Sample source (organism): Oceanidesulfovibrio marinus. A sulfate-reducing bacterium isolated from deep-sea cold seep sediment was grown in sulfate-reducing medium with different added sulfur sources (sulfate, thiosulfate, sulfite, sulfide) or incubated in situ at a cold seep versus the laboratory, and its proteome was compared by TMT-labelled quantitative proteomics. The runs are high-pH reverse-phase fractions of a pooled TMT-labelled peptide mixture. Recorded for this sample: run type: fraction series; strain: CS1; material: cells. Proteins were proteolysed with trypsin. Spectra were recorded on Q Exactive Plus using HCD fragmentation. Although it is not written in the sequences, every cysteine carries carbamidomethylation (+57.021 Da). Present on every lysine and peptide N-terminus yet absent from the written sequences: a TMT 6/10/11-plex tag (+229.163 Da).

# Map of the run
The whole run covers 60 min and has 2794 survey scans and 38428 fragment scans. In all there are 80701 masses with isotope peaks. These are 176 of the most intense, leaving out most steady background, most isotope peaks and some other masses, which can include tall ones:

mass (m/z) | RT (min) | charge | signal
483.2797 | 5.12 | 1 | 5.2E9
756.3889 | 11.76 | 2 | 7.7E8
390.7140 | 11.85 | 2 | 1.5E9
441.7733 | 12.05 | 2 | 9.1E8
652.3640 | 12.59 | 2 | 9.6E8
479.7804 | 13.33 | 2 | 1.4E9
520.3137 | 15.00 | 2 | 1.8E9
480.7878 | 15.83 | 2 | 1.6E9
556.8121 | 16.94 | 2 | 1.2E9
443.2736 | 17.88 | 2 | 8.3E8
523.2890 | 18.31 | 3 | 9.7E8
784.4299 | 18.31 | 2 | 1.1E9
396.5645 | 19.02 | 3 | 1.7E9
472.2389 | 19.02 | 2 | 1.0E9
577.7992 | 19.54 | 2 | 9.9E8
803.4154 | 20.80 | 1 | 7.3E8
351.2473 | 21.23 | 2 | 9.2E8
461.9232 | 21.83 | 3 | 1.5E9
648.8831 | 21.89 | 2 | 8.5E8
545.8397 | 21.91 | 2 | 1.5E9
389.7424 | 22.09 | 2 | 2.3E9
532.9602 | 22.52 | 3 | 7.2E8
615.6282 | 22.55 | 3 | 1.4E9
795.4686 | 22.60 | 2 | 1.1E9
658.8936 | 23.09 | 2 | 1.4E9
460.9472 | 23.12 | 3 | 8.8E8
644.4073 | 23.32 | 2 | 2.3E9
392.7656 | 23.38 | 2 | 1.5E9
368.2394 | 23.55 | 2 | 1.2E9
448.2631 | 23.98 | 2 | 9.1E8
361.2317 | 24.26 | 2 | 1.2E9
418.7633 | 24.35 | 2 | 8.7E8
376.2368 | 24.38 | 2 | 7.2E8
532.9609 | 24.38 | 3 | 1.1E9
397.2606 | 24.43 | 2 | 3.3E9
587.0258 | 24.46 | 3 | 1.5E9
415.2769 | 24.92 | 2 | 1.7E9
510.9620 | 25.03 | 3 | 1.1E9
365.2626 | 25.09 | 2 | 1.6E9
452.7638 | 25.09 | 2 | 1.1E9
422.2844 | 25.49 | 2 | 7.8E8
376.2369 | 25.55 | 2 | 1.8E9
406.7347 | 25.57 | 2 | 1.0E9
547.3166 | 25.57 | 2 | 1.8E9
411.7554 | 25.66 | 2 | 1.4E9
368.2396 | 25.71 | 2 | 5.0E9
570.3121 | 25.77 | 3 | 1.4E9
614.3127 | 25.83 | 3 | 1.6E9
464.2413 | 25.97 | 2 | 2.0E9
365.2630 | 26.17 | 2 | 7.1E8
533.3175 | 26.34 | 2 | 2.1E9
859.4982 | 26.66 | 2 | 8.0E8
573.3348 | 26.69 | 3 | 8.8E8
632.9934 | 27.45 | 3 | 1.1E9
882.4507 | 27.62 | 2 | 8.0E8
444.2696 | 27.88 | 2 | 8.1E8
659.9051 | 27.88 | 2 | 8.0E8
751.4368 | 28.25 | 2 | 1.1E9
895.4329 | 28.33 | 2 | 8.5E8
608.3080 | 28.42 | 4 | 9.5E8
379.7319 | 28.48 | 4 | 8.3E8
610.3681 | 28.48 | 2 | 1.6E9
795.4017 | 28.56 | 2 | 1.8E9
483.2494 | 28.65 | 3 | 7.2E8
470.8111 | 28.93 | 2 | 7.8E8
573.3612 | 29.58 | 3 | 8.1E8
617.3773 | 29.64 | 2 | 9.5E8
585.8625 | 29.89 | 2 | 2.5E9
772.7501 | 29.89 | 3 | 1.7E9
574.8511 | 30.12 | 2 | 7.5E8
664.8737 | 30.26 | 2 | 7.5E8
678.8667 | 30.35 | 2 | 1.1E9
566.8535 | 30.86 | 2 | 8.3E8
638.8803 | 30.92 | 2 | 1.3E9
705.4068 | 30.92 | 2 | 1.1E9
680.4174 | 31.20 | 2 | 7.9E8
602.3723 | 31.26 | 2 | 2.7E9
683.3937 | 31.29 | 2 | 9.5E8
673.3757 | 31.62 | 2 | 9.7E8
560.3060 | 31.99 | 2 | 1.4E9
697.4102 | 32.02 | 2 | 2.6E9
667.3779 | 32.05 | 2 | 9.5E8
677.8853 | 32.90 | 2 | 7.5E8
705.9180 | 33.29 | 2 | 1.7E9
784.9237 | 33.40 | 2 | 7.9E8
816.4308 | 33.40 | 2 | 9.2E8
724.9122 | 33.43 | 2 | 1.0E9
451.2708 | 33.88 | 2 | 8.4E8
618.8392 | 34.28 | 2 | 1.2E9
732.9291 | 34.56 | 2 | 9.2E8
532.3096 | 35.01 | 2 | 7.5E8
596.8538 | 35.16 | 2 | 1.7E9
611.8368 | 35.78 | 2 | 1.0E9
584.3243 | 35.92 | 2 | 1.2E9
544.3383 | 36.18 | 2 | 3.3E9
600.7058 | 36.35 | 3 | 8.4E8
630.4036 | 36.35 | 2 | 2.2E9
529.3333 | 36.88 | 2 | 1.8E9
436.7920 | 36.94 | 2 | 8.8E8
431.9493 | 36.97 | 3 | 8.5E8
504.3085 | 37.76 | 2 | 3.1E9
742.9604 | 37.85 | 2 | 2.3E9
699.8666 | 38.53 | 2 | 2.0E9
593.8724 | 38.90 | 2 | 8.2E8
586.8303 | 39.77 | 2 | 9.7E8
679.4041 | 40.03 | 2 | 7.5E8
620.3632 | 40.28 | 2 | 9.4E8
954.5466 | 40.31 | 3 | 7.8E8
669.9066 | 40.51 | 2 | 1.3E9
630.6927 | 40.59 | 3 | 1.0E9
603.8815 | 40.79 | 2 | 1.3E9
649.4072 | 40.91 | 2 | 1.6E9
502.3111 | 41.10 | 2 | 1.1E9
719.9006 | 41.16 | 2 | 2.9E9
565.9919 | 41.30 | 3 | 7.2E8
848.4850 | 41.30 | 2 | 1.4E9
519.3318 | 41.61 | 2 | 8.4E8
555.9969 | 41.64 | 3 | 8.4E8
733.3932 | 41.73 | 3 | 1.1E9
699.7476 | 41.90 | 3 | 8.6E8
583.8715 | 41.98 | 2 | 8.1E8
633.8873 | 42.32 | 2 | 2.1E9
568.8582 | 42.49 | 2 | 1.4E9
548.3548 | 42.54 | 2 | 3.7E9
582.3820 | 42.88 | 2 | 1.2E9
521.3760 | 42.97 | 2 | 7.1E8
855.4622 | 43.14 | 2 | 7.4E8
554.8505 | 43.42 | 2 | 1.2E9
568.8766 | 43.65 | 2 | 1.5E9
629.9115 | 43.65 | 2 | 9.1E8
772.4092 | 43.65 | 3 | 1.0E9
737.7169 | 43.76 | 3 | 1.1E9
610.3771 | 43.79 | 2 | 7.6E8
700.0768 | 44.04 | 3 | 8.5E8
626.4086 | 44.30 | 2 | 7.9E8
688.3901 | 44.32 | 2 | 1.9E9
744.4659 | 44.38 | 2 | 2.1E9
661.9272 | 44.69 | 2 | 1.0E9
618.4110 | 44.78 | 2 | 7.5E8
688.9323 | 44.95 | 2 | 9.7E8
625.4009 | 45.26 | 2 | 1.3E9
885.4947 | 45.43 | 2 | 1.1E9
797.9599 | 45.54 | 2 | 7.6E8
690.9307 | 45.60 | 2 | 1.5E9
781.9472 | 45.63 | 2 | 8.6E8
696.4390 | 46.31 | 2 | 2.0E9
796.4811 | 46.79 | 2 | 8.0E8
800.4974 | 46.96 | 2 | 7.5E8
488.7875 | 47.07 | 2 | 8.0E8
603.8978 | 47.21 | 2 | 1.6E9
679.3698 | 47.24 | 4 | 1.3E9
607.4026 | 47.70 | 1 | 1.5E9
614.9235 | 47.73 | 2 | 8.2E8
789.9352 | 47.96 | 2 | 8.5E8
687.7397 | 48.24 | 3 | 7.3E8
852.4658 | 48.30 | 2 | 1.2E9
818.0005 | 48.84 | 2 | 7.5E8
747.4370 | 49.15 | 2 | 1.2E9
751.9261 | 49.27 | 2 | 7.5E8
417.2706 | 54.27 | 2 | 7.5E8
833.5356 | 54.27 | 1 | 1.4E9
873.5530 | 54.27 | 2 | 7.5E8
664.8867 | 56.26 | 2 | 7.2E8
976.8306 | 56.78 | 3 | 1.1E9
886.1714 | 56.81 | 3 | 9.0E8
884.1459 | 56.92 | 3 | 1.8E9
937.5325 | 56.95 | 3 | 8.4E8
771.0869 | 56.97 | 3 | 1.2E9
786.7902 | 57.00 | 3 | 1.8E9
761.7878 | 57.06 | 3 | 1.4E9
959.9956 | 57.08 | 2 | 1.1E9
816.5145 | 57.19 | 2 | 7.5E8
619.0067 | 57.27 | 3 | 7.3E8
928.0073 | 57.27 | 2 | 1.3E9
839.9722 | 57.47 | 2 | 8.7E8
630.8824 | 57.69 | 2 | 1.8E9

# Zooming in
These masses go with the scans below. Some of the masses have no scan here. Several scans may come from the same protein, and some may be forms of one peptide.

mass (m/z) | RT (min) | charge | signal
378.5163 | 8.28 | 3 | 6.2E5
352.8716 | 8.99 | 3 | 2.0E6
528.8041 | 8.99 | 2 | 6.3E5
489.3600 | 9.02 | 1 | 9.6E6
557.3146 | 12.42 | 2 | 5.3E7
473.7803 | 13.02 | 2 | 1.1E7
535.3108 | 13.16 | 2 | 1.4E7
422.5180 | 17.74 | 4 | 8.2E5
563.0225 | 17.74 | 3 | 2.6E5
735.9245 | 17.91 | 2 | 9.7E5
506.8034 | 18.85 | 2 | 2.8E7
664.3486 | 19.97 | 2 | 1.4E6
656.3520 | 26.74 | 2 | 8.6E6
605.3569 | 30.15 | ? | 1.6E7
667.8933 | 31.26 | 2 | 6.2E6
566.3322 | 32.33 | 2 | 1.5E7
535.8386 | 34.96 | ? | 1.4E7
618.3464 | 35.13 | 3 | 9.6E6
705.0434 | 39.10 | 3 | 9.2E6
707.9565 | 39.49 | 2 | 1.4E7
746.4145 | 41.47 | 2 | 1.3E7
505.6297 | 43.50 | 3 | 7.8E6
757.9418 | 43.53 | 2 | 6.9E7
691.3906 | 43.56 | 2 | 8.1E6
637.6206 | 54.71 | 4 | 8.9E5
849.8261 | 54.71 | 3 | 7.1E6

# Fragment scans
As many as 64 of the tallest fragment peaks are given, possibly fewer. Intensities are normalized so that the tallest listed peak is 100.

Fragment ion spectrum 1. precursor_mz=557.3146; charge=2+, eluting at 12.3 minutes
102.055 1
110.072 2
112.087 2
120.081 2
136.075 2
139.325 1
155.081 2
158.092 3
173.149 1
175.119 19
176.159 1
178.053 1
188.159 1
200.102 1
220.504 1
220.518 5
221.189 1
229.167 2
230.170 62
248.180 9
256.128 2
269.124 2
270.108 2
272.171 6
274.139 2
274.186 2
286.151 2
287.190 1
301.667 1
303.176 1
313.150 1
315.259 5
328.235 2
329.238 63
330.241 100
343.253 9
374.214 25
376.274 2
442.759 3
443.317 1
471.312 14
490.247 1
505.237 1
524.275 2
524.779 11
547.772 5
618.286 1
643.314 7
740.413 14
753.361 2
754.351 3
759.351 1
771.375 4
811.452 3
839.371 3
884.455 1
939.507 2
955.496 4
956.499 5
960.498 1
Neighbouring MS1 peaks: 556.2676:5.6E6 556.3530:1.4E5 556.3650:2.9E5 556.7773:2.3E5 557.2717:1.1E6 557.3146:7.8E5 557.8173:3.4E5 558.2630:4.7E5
Likeliest peptide: IQPGDAQR, probability 0.99
From: Phosphate regulon transcriptional regulatory protein PhoB (DQK91_12495, A0A6P1ZEA4)
Peak identities: 175.119 = y1; 303.176 = y2; 374.214 = y3; 643.314 = y6; 771.375 = y7; 343.253 = b1; 471.312 = b2; 740.413 = b5; 811.452 = b6; 939.507 = b7; 158.092 = y1-NH3; 286.151 = y2-NH3; 753.361 = y7-H2O; 754.351 = y7-NH3; 315.259 = a1; 443.317 = a2; 270.108 = int PGD; 112.087 = imm R-NH3; 230.170 = whole tag

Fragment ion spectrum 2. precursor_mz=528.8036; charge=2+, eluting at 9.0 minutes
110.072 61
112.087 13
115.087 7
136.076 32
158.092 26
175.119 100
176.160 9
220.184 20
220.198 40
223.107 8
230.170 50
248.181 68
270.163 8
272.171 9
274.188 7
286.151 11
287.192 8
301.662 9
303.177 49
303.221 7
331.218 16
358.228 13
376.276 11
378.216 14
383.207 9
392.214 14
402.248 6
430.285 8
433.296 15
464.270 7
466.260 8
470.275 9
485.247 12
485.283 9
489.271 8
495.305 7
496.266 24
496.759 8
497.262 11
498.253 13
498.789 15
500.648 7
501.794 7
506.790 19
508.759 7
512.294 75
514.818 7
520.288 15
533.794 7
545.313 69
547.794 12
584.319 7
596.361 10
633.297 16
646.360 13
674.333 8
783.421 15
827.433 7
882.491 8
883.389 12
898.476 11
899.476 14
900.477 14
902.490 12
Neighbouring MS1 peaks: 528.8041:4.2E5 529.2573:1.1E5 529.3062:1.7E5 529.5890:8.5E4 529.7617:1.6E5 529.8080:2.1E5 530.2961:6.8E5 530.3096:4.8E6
Likeliest peptide: TVDTHVR, probability 0.95
From: Phosphate regulon transcriptional regulatory protein PhoB (DQK91_12495, A0A6P1ZEA4)
Peak identities: 175.119 = y1; 274.188 = y2; 512.294 = y4; 331.218 = b1; 430.285 = b2; 545.313 = b3; 646.360 = b4; 783.421 = b5; 392.214 = b5^2; 882.491 = b6; 158.092 = y1-NH3; 383.207 = b5-H2O^2; 303.221 = a1; 520.288 = parent-NH3^2; 110.072 = imm H; 112.087 = imm R-NH3; 230.170 = whole tag

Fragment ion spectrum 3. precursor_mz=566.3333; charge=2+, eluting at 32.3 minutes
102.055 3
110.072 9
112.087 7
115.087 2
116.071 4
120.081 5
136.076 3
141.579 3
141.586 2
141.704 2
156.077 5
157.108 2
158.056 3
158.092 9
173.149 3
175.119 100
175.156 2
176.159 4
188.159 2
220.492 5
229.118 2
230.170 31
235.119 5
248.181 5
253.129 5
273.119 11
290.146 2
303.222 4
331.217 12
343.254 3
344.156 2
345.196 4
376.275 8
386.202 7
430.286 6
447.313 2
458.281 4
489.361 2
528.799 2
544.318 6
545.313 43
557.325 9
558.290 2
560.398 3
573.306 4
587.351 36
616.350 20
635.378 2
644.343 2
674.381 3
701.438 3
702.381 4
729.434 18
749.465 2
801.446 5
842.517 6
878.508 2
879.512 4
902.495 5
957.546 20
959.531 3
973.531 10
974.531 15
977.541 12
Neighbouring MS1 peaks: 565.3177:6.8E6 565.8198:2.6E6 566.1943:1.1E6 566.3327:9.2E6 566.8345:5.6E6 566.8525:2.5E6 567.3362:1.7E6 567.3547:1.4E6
Likeliest peptide: TVDALLDR, probability 0.99
From: Metallophosphoesterase (DQK91_14555, A0A6P1ZDG5)
Peak identities: 175.119 = y1; 290.146 = y2; 587.351 = y5; 702.381 = y6; 801.446 = y7; 331.217 = b1; 430.286 = b2; 545.313 = b3; 616.350 = b4; 729.434 = b5; 842.517 = b6; 957.546 = b7; 157.108 = y1-H2O; 158.092 = y1-NH3; 273.119 = y2-NH3; 386.202 = y3-NH3; 303.222 = a1; 701.438 = a5; 557.325 = parent-H2O^2; 229.118 = int LD; 112.087 = imm R-NH3; 230.170 = whole tag

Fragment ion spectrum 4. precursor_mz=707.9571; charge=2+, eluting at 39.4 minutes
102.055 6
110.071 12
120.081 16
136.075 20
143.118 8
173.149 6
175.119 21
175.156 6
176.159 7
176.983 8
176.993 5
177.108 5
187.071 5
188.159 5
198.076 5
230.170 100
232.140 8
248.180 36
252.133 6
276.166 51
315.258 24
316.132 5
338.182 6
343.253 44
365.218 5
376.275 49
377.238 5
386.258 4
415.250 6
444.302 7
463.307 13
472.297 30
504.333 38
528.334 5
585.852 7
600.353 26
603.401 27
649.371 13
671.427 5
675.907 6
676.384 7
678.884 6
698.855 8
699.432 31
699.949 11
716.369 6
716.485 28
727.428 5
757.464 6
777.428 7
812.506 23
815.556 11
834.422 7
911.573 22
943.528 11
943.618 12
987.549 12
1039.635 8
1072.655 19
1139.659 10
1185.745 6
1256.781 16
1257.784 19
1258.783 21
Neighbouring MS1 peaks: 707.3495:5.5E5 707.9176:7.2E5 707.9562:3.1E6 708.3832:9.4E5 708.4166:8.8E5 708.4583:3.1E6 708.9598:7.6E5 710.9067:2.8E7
Likeliest peptide: IEQVLVQK, probability 0.99
From: RNA methyltransferase (E8L03_14230, A0ABX6NIY7)
Peak identities: 376.275 = y1; 504.333 = y2; 603.401 = y3; 716.485 = y4; 815.556 = y5; 943.618 = y6; 1072.655 = y7; 343.253 = b1; 472.297 = b2; 600.353 = b3; 812.506 = b5; 911.573 = b6; 1039.635 = b7; 315.258 = a1; 444.302 = a2; 102.055 = imm E; 230.170 = whole tag

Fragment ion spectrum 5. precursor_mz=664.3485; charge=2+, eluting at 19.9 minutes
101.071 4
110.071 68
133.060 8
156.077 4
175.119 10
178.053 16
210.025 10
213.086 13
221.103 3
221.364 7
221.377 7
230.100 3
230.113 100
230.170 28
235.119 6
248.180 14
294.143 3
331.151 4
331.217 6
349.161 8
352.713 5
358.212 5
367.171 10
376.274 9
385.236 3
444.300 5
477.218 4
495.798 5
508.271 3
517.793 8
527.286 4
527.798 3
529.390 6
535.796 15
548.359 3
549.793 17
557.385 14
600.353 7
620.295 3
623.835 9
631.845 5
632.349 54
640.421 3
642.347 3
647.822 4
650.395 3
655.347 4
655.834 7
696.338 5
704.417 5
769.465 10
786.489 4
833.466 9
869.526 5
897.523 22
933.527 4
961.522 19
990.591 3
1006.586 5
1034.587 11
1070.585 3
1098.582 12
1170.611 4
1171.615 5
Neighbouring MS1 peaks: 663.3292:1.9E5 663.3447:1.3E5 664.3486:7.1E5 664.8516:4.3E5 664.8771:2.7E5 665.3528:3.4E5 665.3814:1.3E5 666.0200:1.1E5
Likeliest peptide: TLIM(+15.99)EQHPN, probability 0.99
From: Phosphocholine cytidylyltransferase family protein (E8L03_01310, A0ABX6NBB6)
Peak identities: 133.060 = y1; 230.113 = y2; 367.171 = y3; 331.217 = b1; 444.300 = b2; 557.385 = b3; 704.417 = b4; 833.466 = b5; 961.522 = b6; 1098.582 = b7; 549.793 = b7^2; 213.086 = y2-NH3; 349.161 = y3-H2O; 477.218 = y4-H2O; 640.421 = b4-CH4SO; 769.465 = b5-CH4SO; 897.523 = b6-CH4SO; 1034.587 = b7-CH4SO; 529.390 = a3; 933.527 = a6; 1070.585 = a7; 632.349 = parent-CH4SO^2; 655.347 = parent-H2O^2; 655.834 = parent-NH3^2; 235.119 = int HP; 101.071 = imm Q; 110.071 = imm H; 230.170 = whole tag

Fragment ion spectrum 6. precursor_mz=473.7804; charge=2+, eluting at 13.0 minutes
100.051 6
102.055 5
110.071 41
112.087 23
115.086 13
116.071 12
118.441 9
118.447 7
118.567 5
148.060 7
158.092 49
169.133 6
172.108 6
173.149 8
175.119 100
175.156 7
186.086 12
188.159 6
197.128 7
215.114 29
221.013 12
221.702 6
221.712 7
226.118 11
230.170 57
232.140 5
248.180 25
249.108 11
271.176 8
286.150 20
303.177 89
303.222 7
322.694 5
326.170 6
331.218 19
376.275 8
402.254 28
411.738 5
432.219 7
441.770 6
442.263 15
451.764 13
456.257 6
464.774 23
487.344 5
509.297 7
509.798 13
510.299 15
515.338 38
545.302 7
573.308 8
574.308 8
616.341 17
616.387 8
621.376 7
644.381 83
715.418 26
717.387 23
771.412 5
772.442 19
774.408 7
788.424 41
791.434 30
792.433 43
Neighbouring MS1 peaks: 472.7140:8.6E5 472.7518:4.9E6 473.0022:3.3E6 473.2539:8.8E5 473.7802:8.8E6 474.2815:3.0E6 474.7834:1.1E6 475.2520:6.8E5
Likeliest peptide: TALEAGR, probability 0.99
From: UDP-N-acetylglucosamine 2-epimerase (non-hydrolyzing) (DQK91_05400, A0A6P1ZKM9)
Peak identities: 175.119 = y1; 232.140 = y2; 303.177 = y3; 432.219 = y4; 545.302 = y5; 616.341 = y6; 331.218 = b1; 402.254 = b2; 515.338 = b3; 644.381 = b4; 715.418 = b5; 772.442 = b6; 158.092 = y1-NH3; 215.114 = y2-NH3; 286.150 = y3-NH3; 303.222 = a1; 487.344 = a3; 616.387 = a4; 464.774 = parent-H2O^2; 102.055 = imm E; 112.087 = imm R-NH3; 230.170 = whole tag

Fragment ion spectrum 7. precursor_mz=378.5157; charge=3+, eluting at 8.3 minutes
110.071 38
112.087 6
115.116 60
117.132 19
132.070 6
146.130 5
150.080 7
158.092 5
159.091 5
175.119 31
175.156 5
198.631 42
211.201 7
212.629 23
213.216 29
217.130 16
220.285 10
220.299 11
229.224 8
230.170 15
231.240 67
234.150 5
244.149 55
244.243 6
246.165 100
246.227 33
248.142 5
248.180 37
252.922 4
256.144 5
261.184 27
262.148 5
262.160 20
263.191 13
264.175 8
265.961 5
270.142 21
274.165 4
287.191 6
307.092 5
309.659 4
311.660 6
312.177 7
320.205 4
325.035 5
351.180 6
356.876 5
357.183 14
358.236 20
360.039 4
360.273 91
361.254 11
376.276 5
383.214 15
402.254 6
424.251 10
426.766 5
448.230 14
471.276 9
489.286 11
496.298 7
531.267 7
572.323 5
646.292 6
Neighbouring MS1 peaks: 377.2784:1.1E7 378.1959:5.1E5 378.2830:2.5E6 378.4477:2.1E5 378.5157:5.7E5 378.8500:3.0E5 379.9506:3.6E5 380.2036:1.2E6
Likeliest peptide: GHDM(+15.99)WSR, probability 0.98
From: phosphoribulokinase (E8L03_15670, A0ABX6NI04)
Peak identities: 175.119 = y1; 262.148 = y2; 448.230 = y3; 287.191 = b1; 424.251 = b2; 212.629 = b2^2; 270.142 = b3^2; 158.092 = y1-NH3; 531.267 = y4-CH4SO; 646.292 = y5-CH4SO; 357.183 = parent-CH4SO^3; 110.071 = imm H; 112.087 = imm R-NH3; 159.091 = imm W; 230.170 = whole tag

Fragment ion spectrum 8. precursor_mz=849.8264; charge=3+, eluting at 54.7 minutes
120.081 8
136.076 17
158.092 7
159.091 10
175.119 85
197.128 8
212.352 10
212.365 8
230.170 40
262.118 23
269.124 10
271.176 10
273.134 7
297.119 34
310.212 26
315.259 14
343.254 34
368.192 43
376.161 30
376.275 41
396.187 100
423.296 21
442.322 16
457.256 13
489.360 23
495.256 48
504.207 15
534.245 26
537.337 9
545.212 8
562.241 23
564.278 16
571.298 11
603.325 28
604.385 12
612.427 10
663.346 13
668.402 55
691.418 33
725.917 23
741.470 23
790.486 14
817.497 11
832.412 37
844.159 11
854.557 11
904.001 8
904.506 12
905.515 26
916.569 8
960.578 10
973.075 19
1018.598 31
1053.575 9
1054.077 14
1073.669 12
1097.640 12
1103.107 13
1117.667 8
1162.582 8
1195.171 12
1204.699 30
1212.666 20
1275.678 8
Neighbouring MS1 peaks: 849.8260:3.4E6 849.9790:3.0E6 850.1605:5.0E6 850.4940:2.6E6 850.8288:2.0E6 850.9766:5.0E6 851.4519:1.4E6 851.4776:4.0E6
Likeliest peptide: IVGLELGADDYVIKPFSPR, probability 0.99
From: Phosphate regulon transcriptional regulatory protein PhoB (DQK91_12495, A0A6P1ZEA4)
Peak identities: 175.119 = y1; 603.325 = y5; 960.578 = y6; 1073.669 = y7; 537.337 = y7^2; 668.402 = y9^2; 725.917 = y10^2; 904.001 = y14^2; 1053.575 = y17^2; 1103.107 = y18^2; 343.254 = b1; 442.322 = b2; 612.427 = b4; 741.470 = b5; 854.557 = b6; 1097.640 = b9; 1212.666 = b10; 973.075 = b14^2; 158.092 = y1-NH3; 315.259 = a1; 120.081 = imm F; 136.076 = imm Y; 230.170 = whole tag; 904.506 = y14^2 13C; 1054.077 = y17^2 13C

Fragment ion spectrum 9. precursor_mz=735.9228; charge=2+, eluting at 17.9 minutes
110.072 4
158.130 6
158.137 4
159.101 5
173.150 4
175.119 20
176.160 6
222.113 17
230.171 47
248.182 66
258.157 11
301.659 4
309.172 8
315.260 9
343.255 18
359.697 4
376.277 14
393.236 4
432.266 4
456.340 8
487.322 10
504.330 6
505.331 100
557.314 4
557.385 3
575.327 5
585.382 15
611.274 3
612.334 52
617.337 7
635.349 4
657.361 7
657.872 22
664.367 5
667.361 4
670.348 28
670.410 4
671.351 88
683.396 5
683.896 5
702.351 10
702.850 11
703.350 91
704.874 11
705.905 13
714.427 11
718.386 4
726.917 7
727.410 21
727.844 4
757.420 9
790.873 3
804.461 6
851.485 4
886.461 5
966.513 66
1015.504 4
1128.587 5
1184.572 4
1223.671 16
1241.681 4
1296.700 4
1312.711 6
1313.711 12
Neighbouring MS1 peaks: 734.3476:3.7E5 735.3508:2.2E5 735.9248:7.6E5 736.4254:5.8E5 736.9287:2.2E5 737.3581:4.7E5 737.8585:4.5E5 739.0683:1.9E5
Likeliest peptide: no confident match

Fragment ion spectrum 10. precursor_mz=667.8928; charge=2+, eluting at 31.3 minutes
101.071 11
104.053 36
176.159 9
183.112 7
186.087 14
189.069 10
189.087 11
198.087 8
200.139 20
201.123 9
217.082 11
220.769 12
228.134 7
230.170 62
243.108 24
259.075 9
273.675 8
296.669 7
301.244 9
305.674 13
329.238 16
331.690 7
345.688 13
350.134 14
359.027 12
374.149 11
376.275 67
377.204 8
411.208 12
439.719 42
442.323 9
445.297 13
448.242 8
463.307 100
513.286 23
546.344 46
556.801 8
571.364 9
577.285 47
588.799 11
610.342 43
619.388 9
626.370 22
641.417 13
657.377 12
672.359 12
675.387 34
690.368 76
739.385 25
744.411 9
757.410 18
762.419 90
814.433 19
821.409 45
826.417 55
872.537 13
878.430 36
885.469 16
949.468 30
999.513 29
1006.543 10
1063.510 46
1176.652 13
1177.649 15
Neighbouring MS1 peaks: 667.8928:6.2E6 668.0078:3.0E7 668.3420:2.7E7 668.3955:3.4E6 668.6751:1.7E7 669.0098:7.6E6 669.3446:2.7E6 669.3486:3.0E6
Likeliest peptide: VLEMQEK, probability 0.90
From: DMSO reductase (E8L03_07050, A0ABX6NGH7)
Peak identities: 376.275 = y1; 1006.543 = y6; 329.238 = b1; 442.323 = b2; 571.364 = b3; 301.244 = a1; 101.071 = imm Q; 104.053 = imm M; 230.170 = whole tag
Looks chimeric with: M(+15.99)AEIMGANISEM(+15.99)SK (3+), giving 448.242 = b2; 463.307 = y2; 577.285 = b3; 610.342 = y3; 690.368 = b4; 739.385 = y4; 821.409 = b5; 826.417 = y5; 878.430 = b6; 949.468 = b7; 1063.510 = b8

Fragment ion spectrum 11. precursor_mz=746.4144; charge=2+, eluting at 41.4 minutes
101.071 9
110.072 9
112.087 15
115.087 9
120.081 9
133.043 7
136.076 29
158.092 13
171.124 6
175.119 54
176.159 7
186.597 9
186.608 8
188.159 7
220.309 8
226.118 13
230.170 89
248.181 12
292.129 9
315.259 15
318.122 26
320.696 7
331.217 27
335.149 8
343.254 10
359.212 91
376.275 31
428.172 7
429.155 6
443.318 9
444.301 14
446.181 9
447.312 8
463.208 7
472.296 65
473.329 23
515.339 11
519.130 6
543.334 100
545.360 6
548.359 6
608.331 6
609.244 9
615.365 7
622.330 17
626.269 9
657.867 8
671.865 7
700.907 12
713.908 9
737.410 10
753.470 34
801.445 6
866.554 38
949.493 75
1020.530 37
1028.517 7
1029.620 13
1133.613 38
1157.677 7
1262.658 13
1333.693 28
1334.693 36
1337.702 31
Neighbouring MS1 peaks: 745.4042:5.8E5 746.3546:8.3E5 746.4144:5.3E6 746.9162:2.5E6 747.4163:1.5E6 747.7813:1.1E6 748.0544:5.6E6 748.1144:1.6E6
Likeliest peptide: ELAPLLYQCR, probability 0.99
From: RNA methyltransferase (E8L03_14230, A0ABX6NIY7)
Peak identities: 175.119 = y1; 335.149 = y2; 463.208 = y3; 626.269 = y4; 949.493 = y7; 1020.530 = y8; 1133.613 = y9; 359.212 = b1; 472.296 = b2; 543.334 = b3; 753.470 = b5; 866.554 = b6; 1029.620 = b7; 1157.677 = b8; 158.092 = y1-NH3; 318.122 = y2-NH3; 446.181 = y3-NH3; 609.244 = y4-NH3; 331.217 = a1; 444.301 = a2; 515.339 = a3; 737.410 = parent-H2O^2; 292.129 = int YQ; 101.071 = imm Q; 112.087 = imm R-NH3; 133.043 = imm C(cam); 136.076 = imm Y; 230.170 = whole tag

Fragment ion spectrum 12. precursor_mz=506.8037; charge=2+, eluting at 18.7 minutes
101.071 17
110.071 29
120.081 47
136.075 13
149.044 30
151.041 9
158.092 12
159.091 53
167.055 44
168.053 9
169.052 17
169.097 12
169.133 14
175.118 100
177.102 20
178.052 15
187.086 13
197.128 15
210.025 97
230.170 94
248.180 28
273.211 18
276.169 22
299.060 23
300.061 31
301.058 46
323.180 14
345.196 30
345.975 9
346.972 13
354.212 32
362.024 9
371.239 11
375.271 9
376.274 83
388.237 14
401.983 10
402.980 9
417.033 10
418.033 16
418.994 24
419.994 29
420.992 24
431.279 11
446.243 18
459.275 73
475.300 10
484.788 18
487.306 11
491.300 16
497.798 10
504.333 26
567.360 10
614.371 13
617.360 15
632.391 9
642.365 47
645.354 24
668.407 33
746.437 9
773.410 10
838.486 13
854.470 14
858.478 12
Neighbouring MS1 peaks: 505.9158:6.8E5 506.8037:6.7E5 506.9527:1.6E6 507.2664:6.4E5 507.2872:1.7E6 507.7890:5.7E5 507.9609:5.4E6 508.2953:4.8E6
Likeliest peptide: DTPVPVR, probability 0.85
From: Metallophosphoesterase (DQK91_14555, A0A6P1ZDG5)
Peak identities: 175.118 = y1; 371.239 = y3; 567.360 = y5; 668.407 = y6; 345.196 = b1; 446.243 = b2; 642.365 = b4; 838.486 = b6; 158.092 = y1-NH3; 354.212 = y3-NH3; 614.371 = a4; 497.798 = parent-H2O^2; 230.170 = whole tag

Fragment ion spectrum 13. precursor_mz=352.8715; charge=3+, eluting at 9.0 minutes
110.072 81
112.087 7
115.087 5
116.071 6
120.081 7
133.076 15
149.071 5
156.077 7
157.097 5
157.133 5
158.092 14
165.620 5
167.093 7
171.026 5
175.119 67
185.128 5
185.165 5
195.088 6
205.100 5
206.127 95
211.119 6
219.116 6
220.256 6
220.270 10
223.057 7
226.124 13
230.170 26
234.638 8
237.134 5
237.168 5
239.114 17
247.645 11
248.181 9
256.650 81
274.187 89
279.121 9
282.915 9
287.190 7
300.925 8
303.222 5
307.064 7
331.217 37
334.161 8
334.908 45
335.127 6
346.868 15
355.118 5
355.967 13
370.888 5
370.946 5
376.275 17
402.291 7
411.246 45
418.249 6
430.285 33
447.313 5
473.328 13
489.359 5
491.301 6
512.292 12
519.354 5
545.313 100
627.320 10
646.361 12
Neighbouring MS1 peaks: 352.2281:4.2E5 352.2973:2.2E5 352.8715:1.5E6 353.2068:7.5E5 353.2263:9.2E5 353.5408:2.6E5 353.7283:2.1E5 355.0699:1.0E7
The same neutral mass as scan 2, at another charge and at about the same time. The peaks in common include that scan's b1, b2, b3, b4, y1, y2 and y4.
Likeliest peptide: TVDTHVR, probability 0.99
From: Phosphate regulon transcriptional regulatory protein PhoB (DQK91_12495, A0A6P1ZEA4)
Peak identities: 175.119 = y1; 274.187 = y2; 411.246 = y3; 206.127 = y3^2; 512.292 = y4; 256.650 = y4^2; 627.320 = y5; 331.217 = b1; 430.285 = b2; 545.313 = b3; 646.361 = b4; 158.092 = y1-NH3; 247.645 = y4-H2O^2; 303.222 = a1; 402.291 = a2; 346.868 = parent-H2O^3; 211.119 = int TH-CO; 237.134 = int HV; 239.114 = int TH; 110.072 = imm H; 112.087 = imm R-NH3; 230.170 = whole tag

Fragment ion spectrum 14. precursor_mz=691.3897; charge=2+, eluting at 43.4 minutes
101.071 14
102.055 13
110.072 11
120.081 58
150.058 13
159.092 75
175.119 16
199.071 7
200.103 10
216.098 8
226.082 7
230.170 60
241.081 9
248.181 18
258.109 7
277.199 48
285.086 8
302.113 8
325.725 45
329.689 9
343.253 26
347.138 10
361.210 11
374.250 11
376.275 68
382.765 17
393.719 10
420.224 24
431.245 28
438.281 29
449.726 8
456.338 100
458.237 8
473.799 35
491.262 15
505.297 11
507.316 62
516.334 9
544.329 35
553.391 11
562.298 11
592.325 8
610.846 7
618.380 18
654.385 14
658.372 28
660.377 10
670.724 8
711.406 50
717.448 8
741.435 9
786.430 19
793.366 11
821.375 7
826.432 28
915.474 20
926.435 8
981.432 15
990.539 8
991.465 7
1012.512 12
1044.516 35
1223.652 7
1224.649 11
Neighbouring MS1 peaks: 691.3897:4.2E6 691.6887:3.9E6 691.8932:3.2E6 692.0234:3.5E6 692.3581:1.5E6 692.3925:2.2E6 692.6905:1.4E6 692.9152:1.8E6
Likeliest peptide: MLWVSCK, probability 0.90
From: DMSO reductase (E8L03_07050, A0ABX6NGH7)
Peak identities: 376.275 = y1; 361.210 = b1; 660.377 = b3; 741.435 = b4-H2O; 159.092 = imm W; 230.170 = whole tag
Looks chimeric with: FQIVDTGVGMSSDEISR (3+), giving 175.119 = y1; 505.297 = b2; 618.380 = b3; 717.448 = b4; 793.366 = y7; 981.432 = y9; 990.539 = b7

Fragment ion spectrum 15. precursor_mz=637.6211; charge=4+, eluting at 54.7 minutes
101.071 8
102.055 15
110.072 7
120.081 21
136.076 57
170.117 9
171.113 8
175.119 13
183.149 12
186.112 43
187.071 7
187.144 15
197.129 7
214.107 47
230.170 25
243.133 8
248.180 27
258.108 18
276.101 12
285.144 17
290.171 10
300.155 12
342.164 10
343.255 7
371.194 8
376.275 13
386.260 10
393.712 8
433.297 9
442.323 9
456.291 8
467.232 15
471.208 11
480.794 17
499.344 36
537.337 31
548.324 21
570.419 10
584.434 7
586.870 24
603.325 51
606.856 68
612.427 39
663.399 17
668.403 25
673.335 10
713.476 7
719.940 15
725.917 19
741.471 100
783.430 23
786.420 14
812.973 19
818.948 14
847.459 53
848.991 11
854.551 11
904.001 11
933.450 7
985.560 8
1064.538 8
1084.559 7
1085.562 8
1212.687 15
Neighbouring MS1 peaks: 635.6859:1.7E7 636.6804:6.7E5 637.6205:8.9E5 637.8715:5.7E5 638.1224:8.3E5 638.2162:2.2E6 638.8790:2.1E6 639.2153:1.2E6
The same neutral mass as scan 8, at another charge and at about the same time. Recurring here: that scan's b5, b6, y1, y5, y7^2, y9^2, y10^2 and y14^2.
Likeliest peptide: IVGLELGADDYVIKPFSPR, probability 0.99
From: Phosphate regulon transcriptional regulatory protein PhoB (DQK91_12495, A0A6P1ZEA4)
Peak identities: 175.119 = y1; 603.325 = y5; 480.794 = y6^2; 537.337 = y7^2; 586.870 = y8^2; 668.403 = y9^2; 725.917 = y10^2; 783.430 = y11^2; 818.948 = y12^2; 847.459 = y13^2; 904.001 = y14^2; 343.255 = b1; 442.323 = b2; 499.344 = b3; 612.427 = b4; 741.471 = b5; 854.551 = b6; 584.434 = a4; 713.476 = a5; 171.113 = int GL; 187.071 = int AD; 243.133 = int LE; 300.155 = int GLE; 371.194 = int ELGA; 570.419 = int VIK; 102.055 = imm E; 120.081 = imm F; 136.076 = imm Y; 230.170 = whole tag

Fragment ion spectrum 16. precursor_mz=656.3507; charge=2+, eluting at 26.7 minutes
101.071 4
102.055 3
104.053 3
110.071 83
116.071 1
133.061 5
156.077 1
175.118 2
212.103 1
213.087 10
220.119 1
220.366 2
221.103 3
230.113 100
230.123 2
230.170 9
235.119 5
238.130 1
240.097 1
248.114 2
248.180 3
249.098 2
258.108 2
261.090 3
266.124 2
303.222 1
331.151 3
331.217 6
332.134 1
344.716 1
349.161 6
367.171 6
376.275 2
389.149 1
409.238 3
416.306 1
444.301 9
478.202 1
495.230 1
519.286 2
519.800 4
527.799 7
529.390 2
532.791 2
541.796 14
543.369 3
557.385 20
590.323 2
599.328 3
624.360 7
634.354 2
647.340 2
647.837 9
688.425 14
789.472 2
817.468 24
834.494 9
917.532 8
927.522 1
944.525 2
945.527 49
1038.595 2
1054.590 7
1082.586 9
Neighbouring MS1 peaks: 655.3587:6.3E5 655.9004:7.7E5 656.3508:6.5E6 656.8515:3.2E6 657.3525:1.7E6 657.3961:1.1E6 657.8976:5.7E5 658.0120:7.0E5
Relative to scan 5, this peptide measures about 16.00 Da lighter. The peaks in common include scan 5's b1, b2, b3, y1, y2 and y3. Shifted by that mass, divided by the ion's charge: scan 5's b4 to 688.425, b5 to 817.468, b6 to 945.527, b7 to 1082.586, b7^2 to 541.796.
Likeliest peptide: TLIMEQHPN, probability 0.99
From: Phosphocholine cytidylyltransferase family protein (E8L03_01310, A0ABX6NBB6)
Peak identities: 133.061 = y1; 230.113 = y2; 367.171 = y3; 495.230 = y4; 331.217 = b1; 444.301 = b2; 557.385 = b3; 688.425 = b4; 817.468 = b5; 945.527 = b6; 1082.586 = b7; 541.796 = b7^2; 590.323 = b8^2; 212.103 = y2-H2O; 213.087 = y2-NH3; 349.161 = y3-H2O; 478.202 = y4-NH3; 927.522 = b6-H2O; 532.791 = b7-H2O^2; 303.222 = a1; 416.306 = a2; 529.390 = a3; 789.472 = a5; 917.532 = a6; 1054.590 = a7; 647.340 = parent-H2O^2; 647.837 = parent-NH3^2; 235.119 = int HP; 238.130 = int QH-CO; 240.097 = int EQ-H2O; 258.108 = int EQ; 261.090 = int ME; 266.124 = int QH; 389.149 = int MEQ; 101.071 = imm Q; 102.055 = imm E; 104.053 = imm M; 110.071 = imm H; 230.170 = whole tag

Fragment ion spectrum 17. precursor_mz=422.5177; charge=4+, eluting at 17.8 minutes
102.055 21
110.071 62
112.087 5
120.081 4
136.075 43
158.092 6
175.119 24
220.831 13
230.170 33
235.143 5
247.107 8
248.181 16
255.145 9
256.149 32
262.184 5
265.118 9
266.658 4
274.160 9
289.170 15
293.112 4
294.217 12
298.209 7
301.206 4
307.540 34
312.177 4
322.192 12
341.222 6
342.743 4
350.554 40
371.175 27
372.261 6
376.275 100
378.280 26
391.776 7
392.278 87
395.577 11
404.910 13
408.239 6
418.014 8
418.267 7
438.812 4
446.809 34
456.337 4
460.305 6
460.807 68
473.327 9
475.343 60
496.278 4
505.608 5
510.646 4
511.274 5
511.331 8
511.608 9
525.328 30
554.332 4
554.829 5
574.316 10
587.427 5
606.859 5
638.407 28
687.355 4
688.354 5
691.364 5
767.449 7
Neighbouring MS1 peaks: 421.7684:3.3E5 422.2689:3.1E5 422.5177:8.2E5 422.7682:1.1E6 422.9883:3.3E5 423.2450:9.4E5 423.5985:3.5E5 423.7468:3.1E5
Likeliest peptide: KPVHEYVK, probability 0.99
From: RNA methyltransferase (E8L03_14230, A0ABX6NIY7)
Peak identities: 376.275 = y1; 475.343 = y2; 638.407 = y3; 767.449 = y4; 587.427 = b1; 294.217 = b1^2; 342.743 = b2^2; 392.278 = b3^2; 460.807 = b4^2; 307.540 = b4^3; 525.328 = b5^2; 350.554 = b5^3; 606.859 = b6^2; 404.910 = b6^3; 418.014 = parent-H2O^4; 265.118 = int EY-CO; 293.112 = int EY; 102.055 = imm E; 110.071 = imm H; 136.075 = imm Y; 230.170 = whole tag; 418.267 = parent-H2O^4 13C

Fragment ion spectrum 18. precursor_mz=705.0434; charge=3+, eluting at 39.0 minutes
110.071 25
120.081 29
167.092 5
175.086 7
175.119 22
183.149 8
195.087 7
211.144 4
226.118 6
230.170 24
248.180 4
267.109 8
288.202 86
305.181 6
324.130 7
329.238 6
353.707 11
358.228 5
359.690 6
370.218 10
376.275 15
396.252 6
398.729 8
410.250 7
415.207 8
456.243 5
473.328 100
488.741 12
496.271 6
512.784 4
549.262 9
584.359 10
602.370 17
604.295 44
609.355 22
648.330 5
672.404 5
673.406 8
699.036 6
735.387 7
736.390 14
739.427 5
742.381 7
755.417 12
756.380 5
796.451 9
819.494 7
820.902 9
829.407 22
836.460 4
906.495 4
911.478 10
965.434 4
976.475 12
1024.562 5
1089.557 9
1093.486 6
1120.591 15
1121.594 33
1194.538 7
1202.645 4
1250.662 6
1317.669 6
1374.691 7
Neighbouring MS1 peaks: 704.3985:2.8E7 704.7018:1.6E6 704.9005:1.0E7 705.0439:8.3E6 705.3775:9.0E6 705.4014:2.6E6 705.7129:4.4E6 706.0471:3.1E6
Likeliest peptide: VCDPQFLLDGHEPK, probability 0.99
From: DNA-binding protein (DQK91_05105, A0A6P1ZNZ9)
Peak identities: 376.275 = y1; 473.328 = y2; 602.370 = y3; 739.427 = y4; 370.218 = y4^2; 796.451 = y5; 398.729 = y5^2; 911.478 = y6; 456.243 = y6^2; 1024.562 = y7; 512.784 = y7^2; 755.417 = y11^2; 329.238 = b1; 604.295 = b3; 829.407 = b5; 976.475 = b6; 1089.557 = b7; 1202.645 = b8; 1317.669 = b9; 1374.691 = b10; 756.380 = b11^2; 820.902 = b12^2; 584.359 = y3-H2O; 699.036 = parent-H2O^3; 167.092 = int GH-CO; 195.087 = int GH; 226.118 = int PQ; 267.109 = int HE; 324.130 = int GHE; 110.071 = imm H; 120.081 = imm F; 230.170 = whole tag

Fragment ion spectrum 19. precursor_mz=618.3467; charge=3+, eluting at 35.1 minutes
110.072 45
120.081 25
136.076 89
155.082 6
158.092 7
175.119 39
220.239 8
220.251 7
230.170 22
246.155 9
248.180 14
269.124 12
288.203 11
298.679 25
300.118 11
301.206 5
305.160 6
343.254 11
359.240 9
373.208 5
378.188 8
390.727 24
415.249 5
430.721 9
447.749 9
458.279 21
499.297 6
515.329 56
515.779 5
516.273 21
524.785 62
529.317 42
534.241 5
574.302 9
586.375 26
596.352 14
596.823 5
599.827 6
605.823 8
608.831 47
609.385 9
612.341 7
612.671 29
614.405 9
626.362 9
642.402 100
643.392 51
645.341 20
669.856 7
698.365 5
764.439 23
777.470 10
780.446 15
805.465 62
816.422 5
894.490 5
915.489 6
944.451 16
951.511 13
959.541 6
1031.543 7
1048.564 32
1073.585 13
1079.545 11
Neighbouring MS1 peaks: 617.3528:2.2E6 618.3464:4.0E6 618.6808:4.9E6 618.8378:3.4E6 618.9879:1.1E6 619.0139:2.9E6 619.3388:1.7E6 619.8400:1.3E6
Likeliest peptide: LDALYPGNHQGVIAR, probability 0.99
From: RNA methyltransferase (E8L03_14230, A0ABX6NIY7)
Peak identities: 175.119 = y1; 246.155 = y2; 359.240 = y3; 515.329 = y5; 643.392 = y6; 780.446 = y7; 390.727 = y7^2; 894.490 = y8; 447.749 = y8^2; 951.511 = y9; 1048.564 = y10; 524.785 = y10^2; 343.254 = b1; 458.279 = b2; 529.317 = b3; 642.402 = b4; 805.465 = b5; 959.541 = b7; 1073.585 = b8; 605.823 = b9^2; 669.856 = b10^2; 698.365 = b11^2; 158.092 = y1-NH3; 626.362 = y6-NH3; 1031.543 = y10-NH3; 516.273 = y10-NH3^2; 596.823 = b9-H2O^2; 614.405 = a4; 777.470 = a5; 612.341 = parent-H2O^3; 612.671 = parent-NH3^3; 155.082 = int PG; 269.124 = int PGN; 534.241 = int PGNHQ; 110.072 = imm H; 136.076 = imm Y; 230.170 = whole tag
Looks chimeric with: SEQAPSDFPAPPGLGR (3+), giving 499.297 = y5; 574.302 = b3; 596.352 = y6; 645.341 = b4; 764.439 = y8; 944.451 = b7

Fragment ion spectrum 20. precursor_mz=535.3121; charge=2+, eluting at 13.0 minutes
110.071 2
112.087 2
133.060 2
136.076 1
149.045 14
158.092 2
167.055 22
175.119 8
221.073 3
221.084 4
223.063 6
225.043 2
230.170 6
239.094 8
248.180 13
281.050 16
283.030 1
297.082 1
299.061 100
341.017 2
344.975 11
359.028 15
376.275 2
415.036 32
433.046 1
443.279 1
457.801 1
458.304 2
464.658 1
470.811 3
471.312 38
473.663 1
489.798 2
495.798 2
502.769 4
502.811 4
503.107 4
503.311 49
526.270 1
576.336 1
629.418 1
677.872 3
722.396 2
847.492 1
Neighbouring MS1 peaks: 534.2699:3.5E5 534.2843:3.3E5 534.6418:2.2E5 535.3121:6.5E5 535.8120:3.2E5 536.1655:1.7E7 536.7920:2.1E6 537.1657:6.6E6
Likeliest peptide: not identified

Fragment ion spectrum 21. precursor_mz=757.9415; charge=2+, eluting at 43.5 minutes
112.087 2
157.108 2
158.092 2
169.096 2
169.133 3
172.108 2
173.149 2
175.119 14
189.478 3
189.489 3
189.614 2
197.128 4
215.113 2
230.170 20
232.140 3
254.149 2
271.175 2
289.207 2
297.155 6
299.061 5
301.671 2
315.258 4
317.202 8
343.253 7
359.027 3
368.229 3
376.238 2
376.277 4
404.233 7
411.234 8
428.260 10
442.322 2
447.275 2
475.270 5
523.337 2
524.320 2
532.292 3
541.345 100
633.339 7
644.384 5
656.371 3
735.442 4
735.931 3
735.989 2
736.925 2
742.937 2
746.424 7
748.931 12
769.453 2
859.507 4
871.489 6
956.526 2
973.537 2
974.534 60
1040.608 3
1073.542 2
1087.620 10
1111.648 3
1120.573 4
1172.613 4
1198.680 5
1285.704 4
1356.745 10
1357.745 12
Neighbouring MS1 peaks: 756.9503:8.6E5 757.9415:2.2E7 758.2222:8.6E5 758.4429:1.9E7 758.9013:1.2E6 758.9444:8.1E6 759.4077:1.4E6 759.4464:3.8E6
Likeliest peptide: SSAGTLLDLPVGR, probability 0.99
From: RNA methyltransferase (E8L03_14230, A0ABX6NIY7)
Peak identities: 175.119 = y1; 232.140 = y2; 428.260 = y4; 541.345 = y5; 656.371 = y6; 769.453 = y7; 1040.608 = y10; 1111.648 = y11; 1198.680 = y12; 317.202 = b1; 404.233 = b2; 475.270 = b3; 532.292 = b4; 633.339 = b5; 746.424 = b6; 859.507 = b7; 974.534 = b8; 1087.620 = b9; 157.108 = y1-H2O; 158.092 = y1-NH3; 215.113 = y2-NH3; 411.234 = y4-NH3; 524.320 = y5-NH3; 956.526 = b8-H2O; 289.207 = a1; 376.238 = a2; 447.275 = a3; 748.931 = parent-H2O^2; 169.133 = int PV-CO; 197.128 = int PV; 254.149 = int PVG; 112.087 = imm R-NH3; 230.170 = whole tag

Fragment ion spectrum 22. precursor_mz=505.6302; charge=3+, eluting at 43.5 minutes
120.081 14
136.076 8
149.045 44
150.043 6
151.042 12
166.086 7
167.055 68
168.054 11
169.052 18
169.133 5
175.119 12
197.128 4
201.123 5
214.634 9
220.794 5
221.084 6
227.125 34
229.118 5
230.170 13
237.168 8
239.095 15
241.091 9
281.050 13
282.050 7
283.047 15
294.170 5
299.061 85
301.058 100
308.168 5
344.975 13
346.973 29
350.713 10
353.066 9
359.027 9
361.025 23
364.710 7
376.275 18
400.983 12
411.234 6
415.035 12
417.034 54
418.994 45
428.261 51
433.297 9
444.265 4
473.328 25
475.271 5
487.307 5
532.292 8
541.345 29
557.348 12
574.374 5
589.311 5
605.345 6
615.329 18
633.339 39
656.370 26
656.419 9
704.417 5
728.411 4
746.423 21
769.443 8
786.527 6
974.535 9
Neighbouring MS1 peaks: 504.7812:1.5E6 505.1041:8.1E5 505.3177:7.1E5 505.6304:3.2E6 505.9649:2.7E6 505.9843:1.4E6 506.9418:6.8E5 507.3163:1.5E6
The same neutral mass as scan 21, at another charge and at about the same time. The peaks in common include that scan's b4, b5, b6, b8, y1, y4, y5 and y6.
Likeliest peptide: SSAGTLLDLPVGR, probability 0.99
From: RNA methyltransferase (E8L03_14230, A0ABX6NIY7)
Peak identities: 175.119 = y1; 428.261 = y4; 214.634 = y4^2; 541.345 = y5; 656.370 = y6; 475.271 = b3; 532.292 = b4; 633.339 = b5; 746.423 = b6; 974.535 = b8; 411.234 = y4-NH3; 615.329 = b5-H2O; 728.411 = b6-H2O; 605.345 = a5; 230.170 = whole tag

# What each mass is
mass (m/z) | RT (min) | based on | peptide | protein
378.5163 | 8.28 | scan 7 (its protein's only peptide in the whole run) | GHDM(+15.99)WSR | phosphoribulokinase (A0ABX6NI04) (rests on one peptide)
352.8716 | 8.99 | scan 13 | TVDTHVR | Phosphate regulon transcriptional regulatory protein PhoB (A0A6P1ZEA4)
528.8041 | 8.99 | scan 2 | TVDTHVR | Phosphate regulon transcriptional regulatory protein PhoB (A0A6P1ZEA4)
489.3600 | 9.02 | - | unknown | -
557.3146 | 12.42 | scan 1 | IQPGDAQR | Phosphate regulon transcriptional regulatory protein PhoB (A0A6P1ZEA4)
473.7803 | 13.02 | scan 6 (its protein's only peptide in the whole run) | TALEAGR | UDP-N-acetylglucosamine 2-epimerase (non-hydrolyzing) (A0A6P1ZKM9) (rests on one peptide)
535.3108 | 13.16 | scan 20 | unknown | -
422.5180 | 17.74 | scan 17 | KPVHEYVK | RNA methyltransferase (A0ABX6NIY7)
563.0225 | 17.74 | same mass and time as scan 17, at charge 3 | KPVHEYVK | RNA methyltransferase (A0ABX6NIY7)
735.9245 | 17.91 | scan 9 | unknown | -
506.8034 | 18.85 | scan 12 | DTPVPVR | Metallophosphoesterase (A0A6P1ZDG5)
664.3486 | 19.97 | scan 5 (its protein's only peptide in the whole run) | TLIM(+15.99)EQHPN | Phosphocholine cytidylyltransferase family protein (A0ABX6NBB6) (rests on one peptide)
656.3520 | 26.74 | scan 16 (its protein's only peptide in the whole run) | TLIMEQHPN | Phosphocholine cytidylyltransferase family protein (A0ABX6NBB6) (rests on one peptide)
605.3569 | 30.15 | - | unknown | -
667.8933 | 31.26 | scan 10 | VLEMQEK | DMSO reductase (A0ABX6NGH7)
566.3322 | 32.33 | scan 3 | TVDALLDR | Metallophosphoesterase (A0A6P1ZDG5)
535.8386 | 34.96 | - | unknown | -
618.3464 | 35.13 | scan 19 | LDALYPGNHQGVIAR | RNA methyltransferase (A0ABX6NIY7)
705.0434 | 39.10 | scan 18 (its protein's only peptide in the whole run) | VCDPQFLLDGHEPK | DNA-binding protein (A0A6P1ZNZ9) (rests on one peptide)
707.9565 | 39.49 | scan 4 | IEQVLVQK | RNA methyltransferase (A0ABX6NIY7)
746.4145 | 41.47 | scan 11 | ELAPLLYQCR | RNA methyltransferase (A0ABX6NIY7)
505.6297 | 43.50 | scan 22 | SSAGTLLDLPVGR | RNA methyltransferase (A0ABX6NIY7)
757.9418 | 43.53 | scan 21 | SSAGTLLDLPVGR | RNA methyltransferase (A0ABX6NIY7)
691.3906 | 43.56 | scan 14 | MLWVSCK | DMSO reductase (A0ABX6NGH7)
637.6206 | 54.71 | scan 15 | IVGLELGADDYVIKPFSPR | Phosphate regulon transcriptional regulatory protein PhoB (A0A6P1ZEA4)
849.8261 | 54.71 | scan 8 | IVGLELGADDYVIKPFSPR | Phosphate regulon transcriptional regulatory protein PhoB (A0A6P1ZEA4)

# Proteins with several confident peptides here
- Scans 1, 2, 8, 13 and 15: 3 peptides of Phosphate regulon transcriptional regulatory protein PhoB (DQK91_12495, A0A6P1ZEA4). These scans cover residues 93-111, 124-131 and 196-202 of its 227 residues.
- Scans 3 and 12: 2 peptides of Metallophosphoesterase (DQK91_14555, A0A6P1ZDG5). These scans cover residues 130-137 and 142-148 of its 258 residues.
- Scans 4, 11, 17, 19, 21 and 22: 5 peptides of RNA methyltransferase (E8L03_14230, A0ABX6NIY7). These scans cover residues 20-27, 33-40, 46-55, 69-83 and 151-163 of its 258 residues.
- Scans 10 and 14: 2 peptides of DMSO reductase (E8L03_07050, A0ABX6NGH7). These scans cover residues 144-150 and 451-457 of its 758 residues.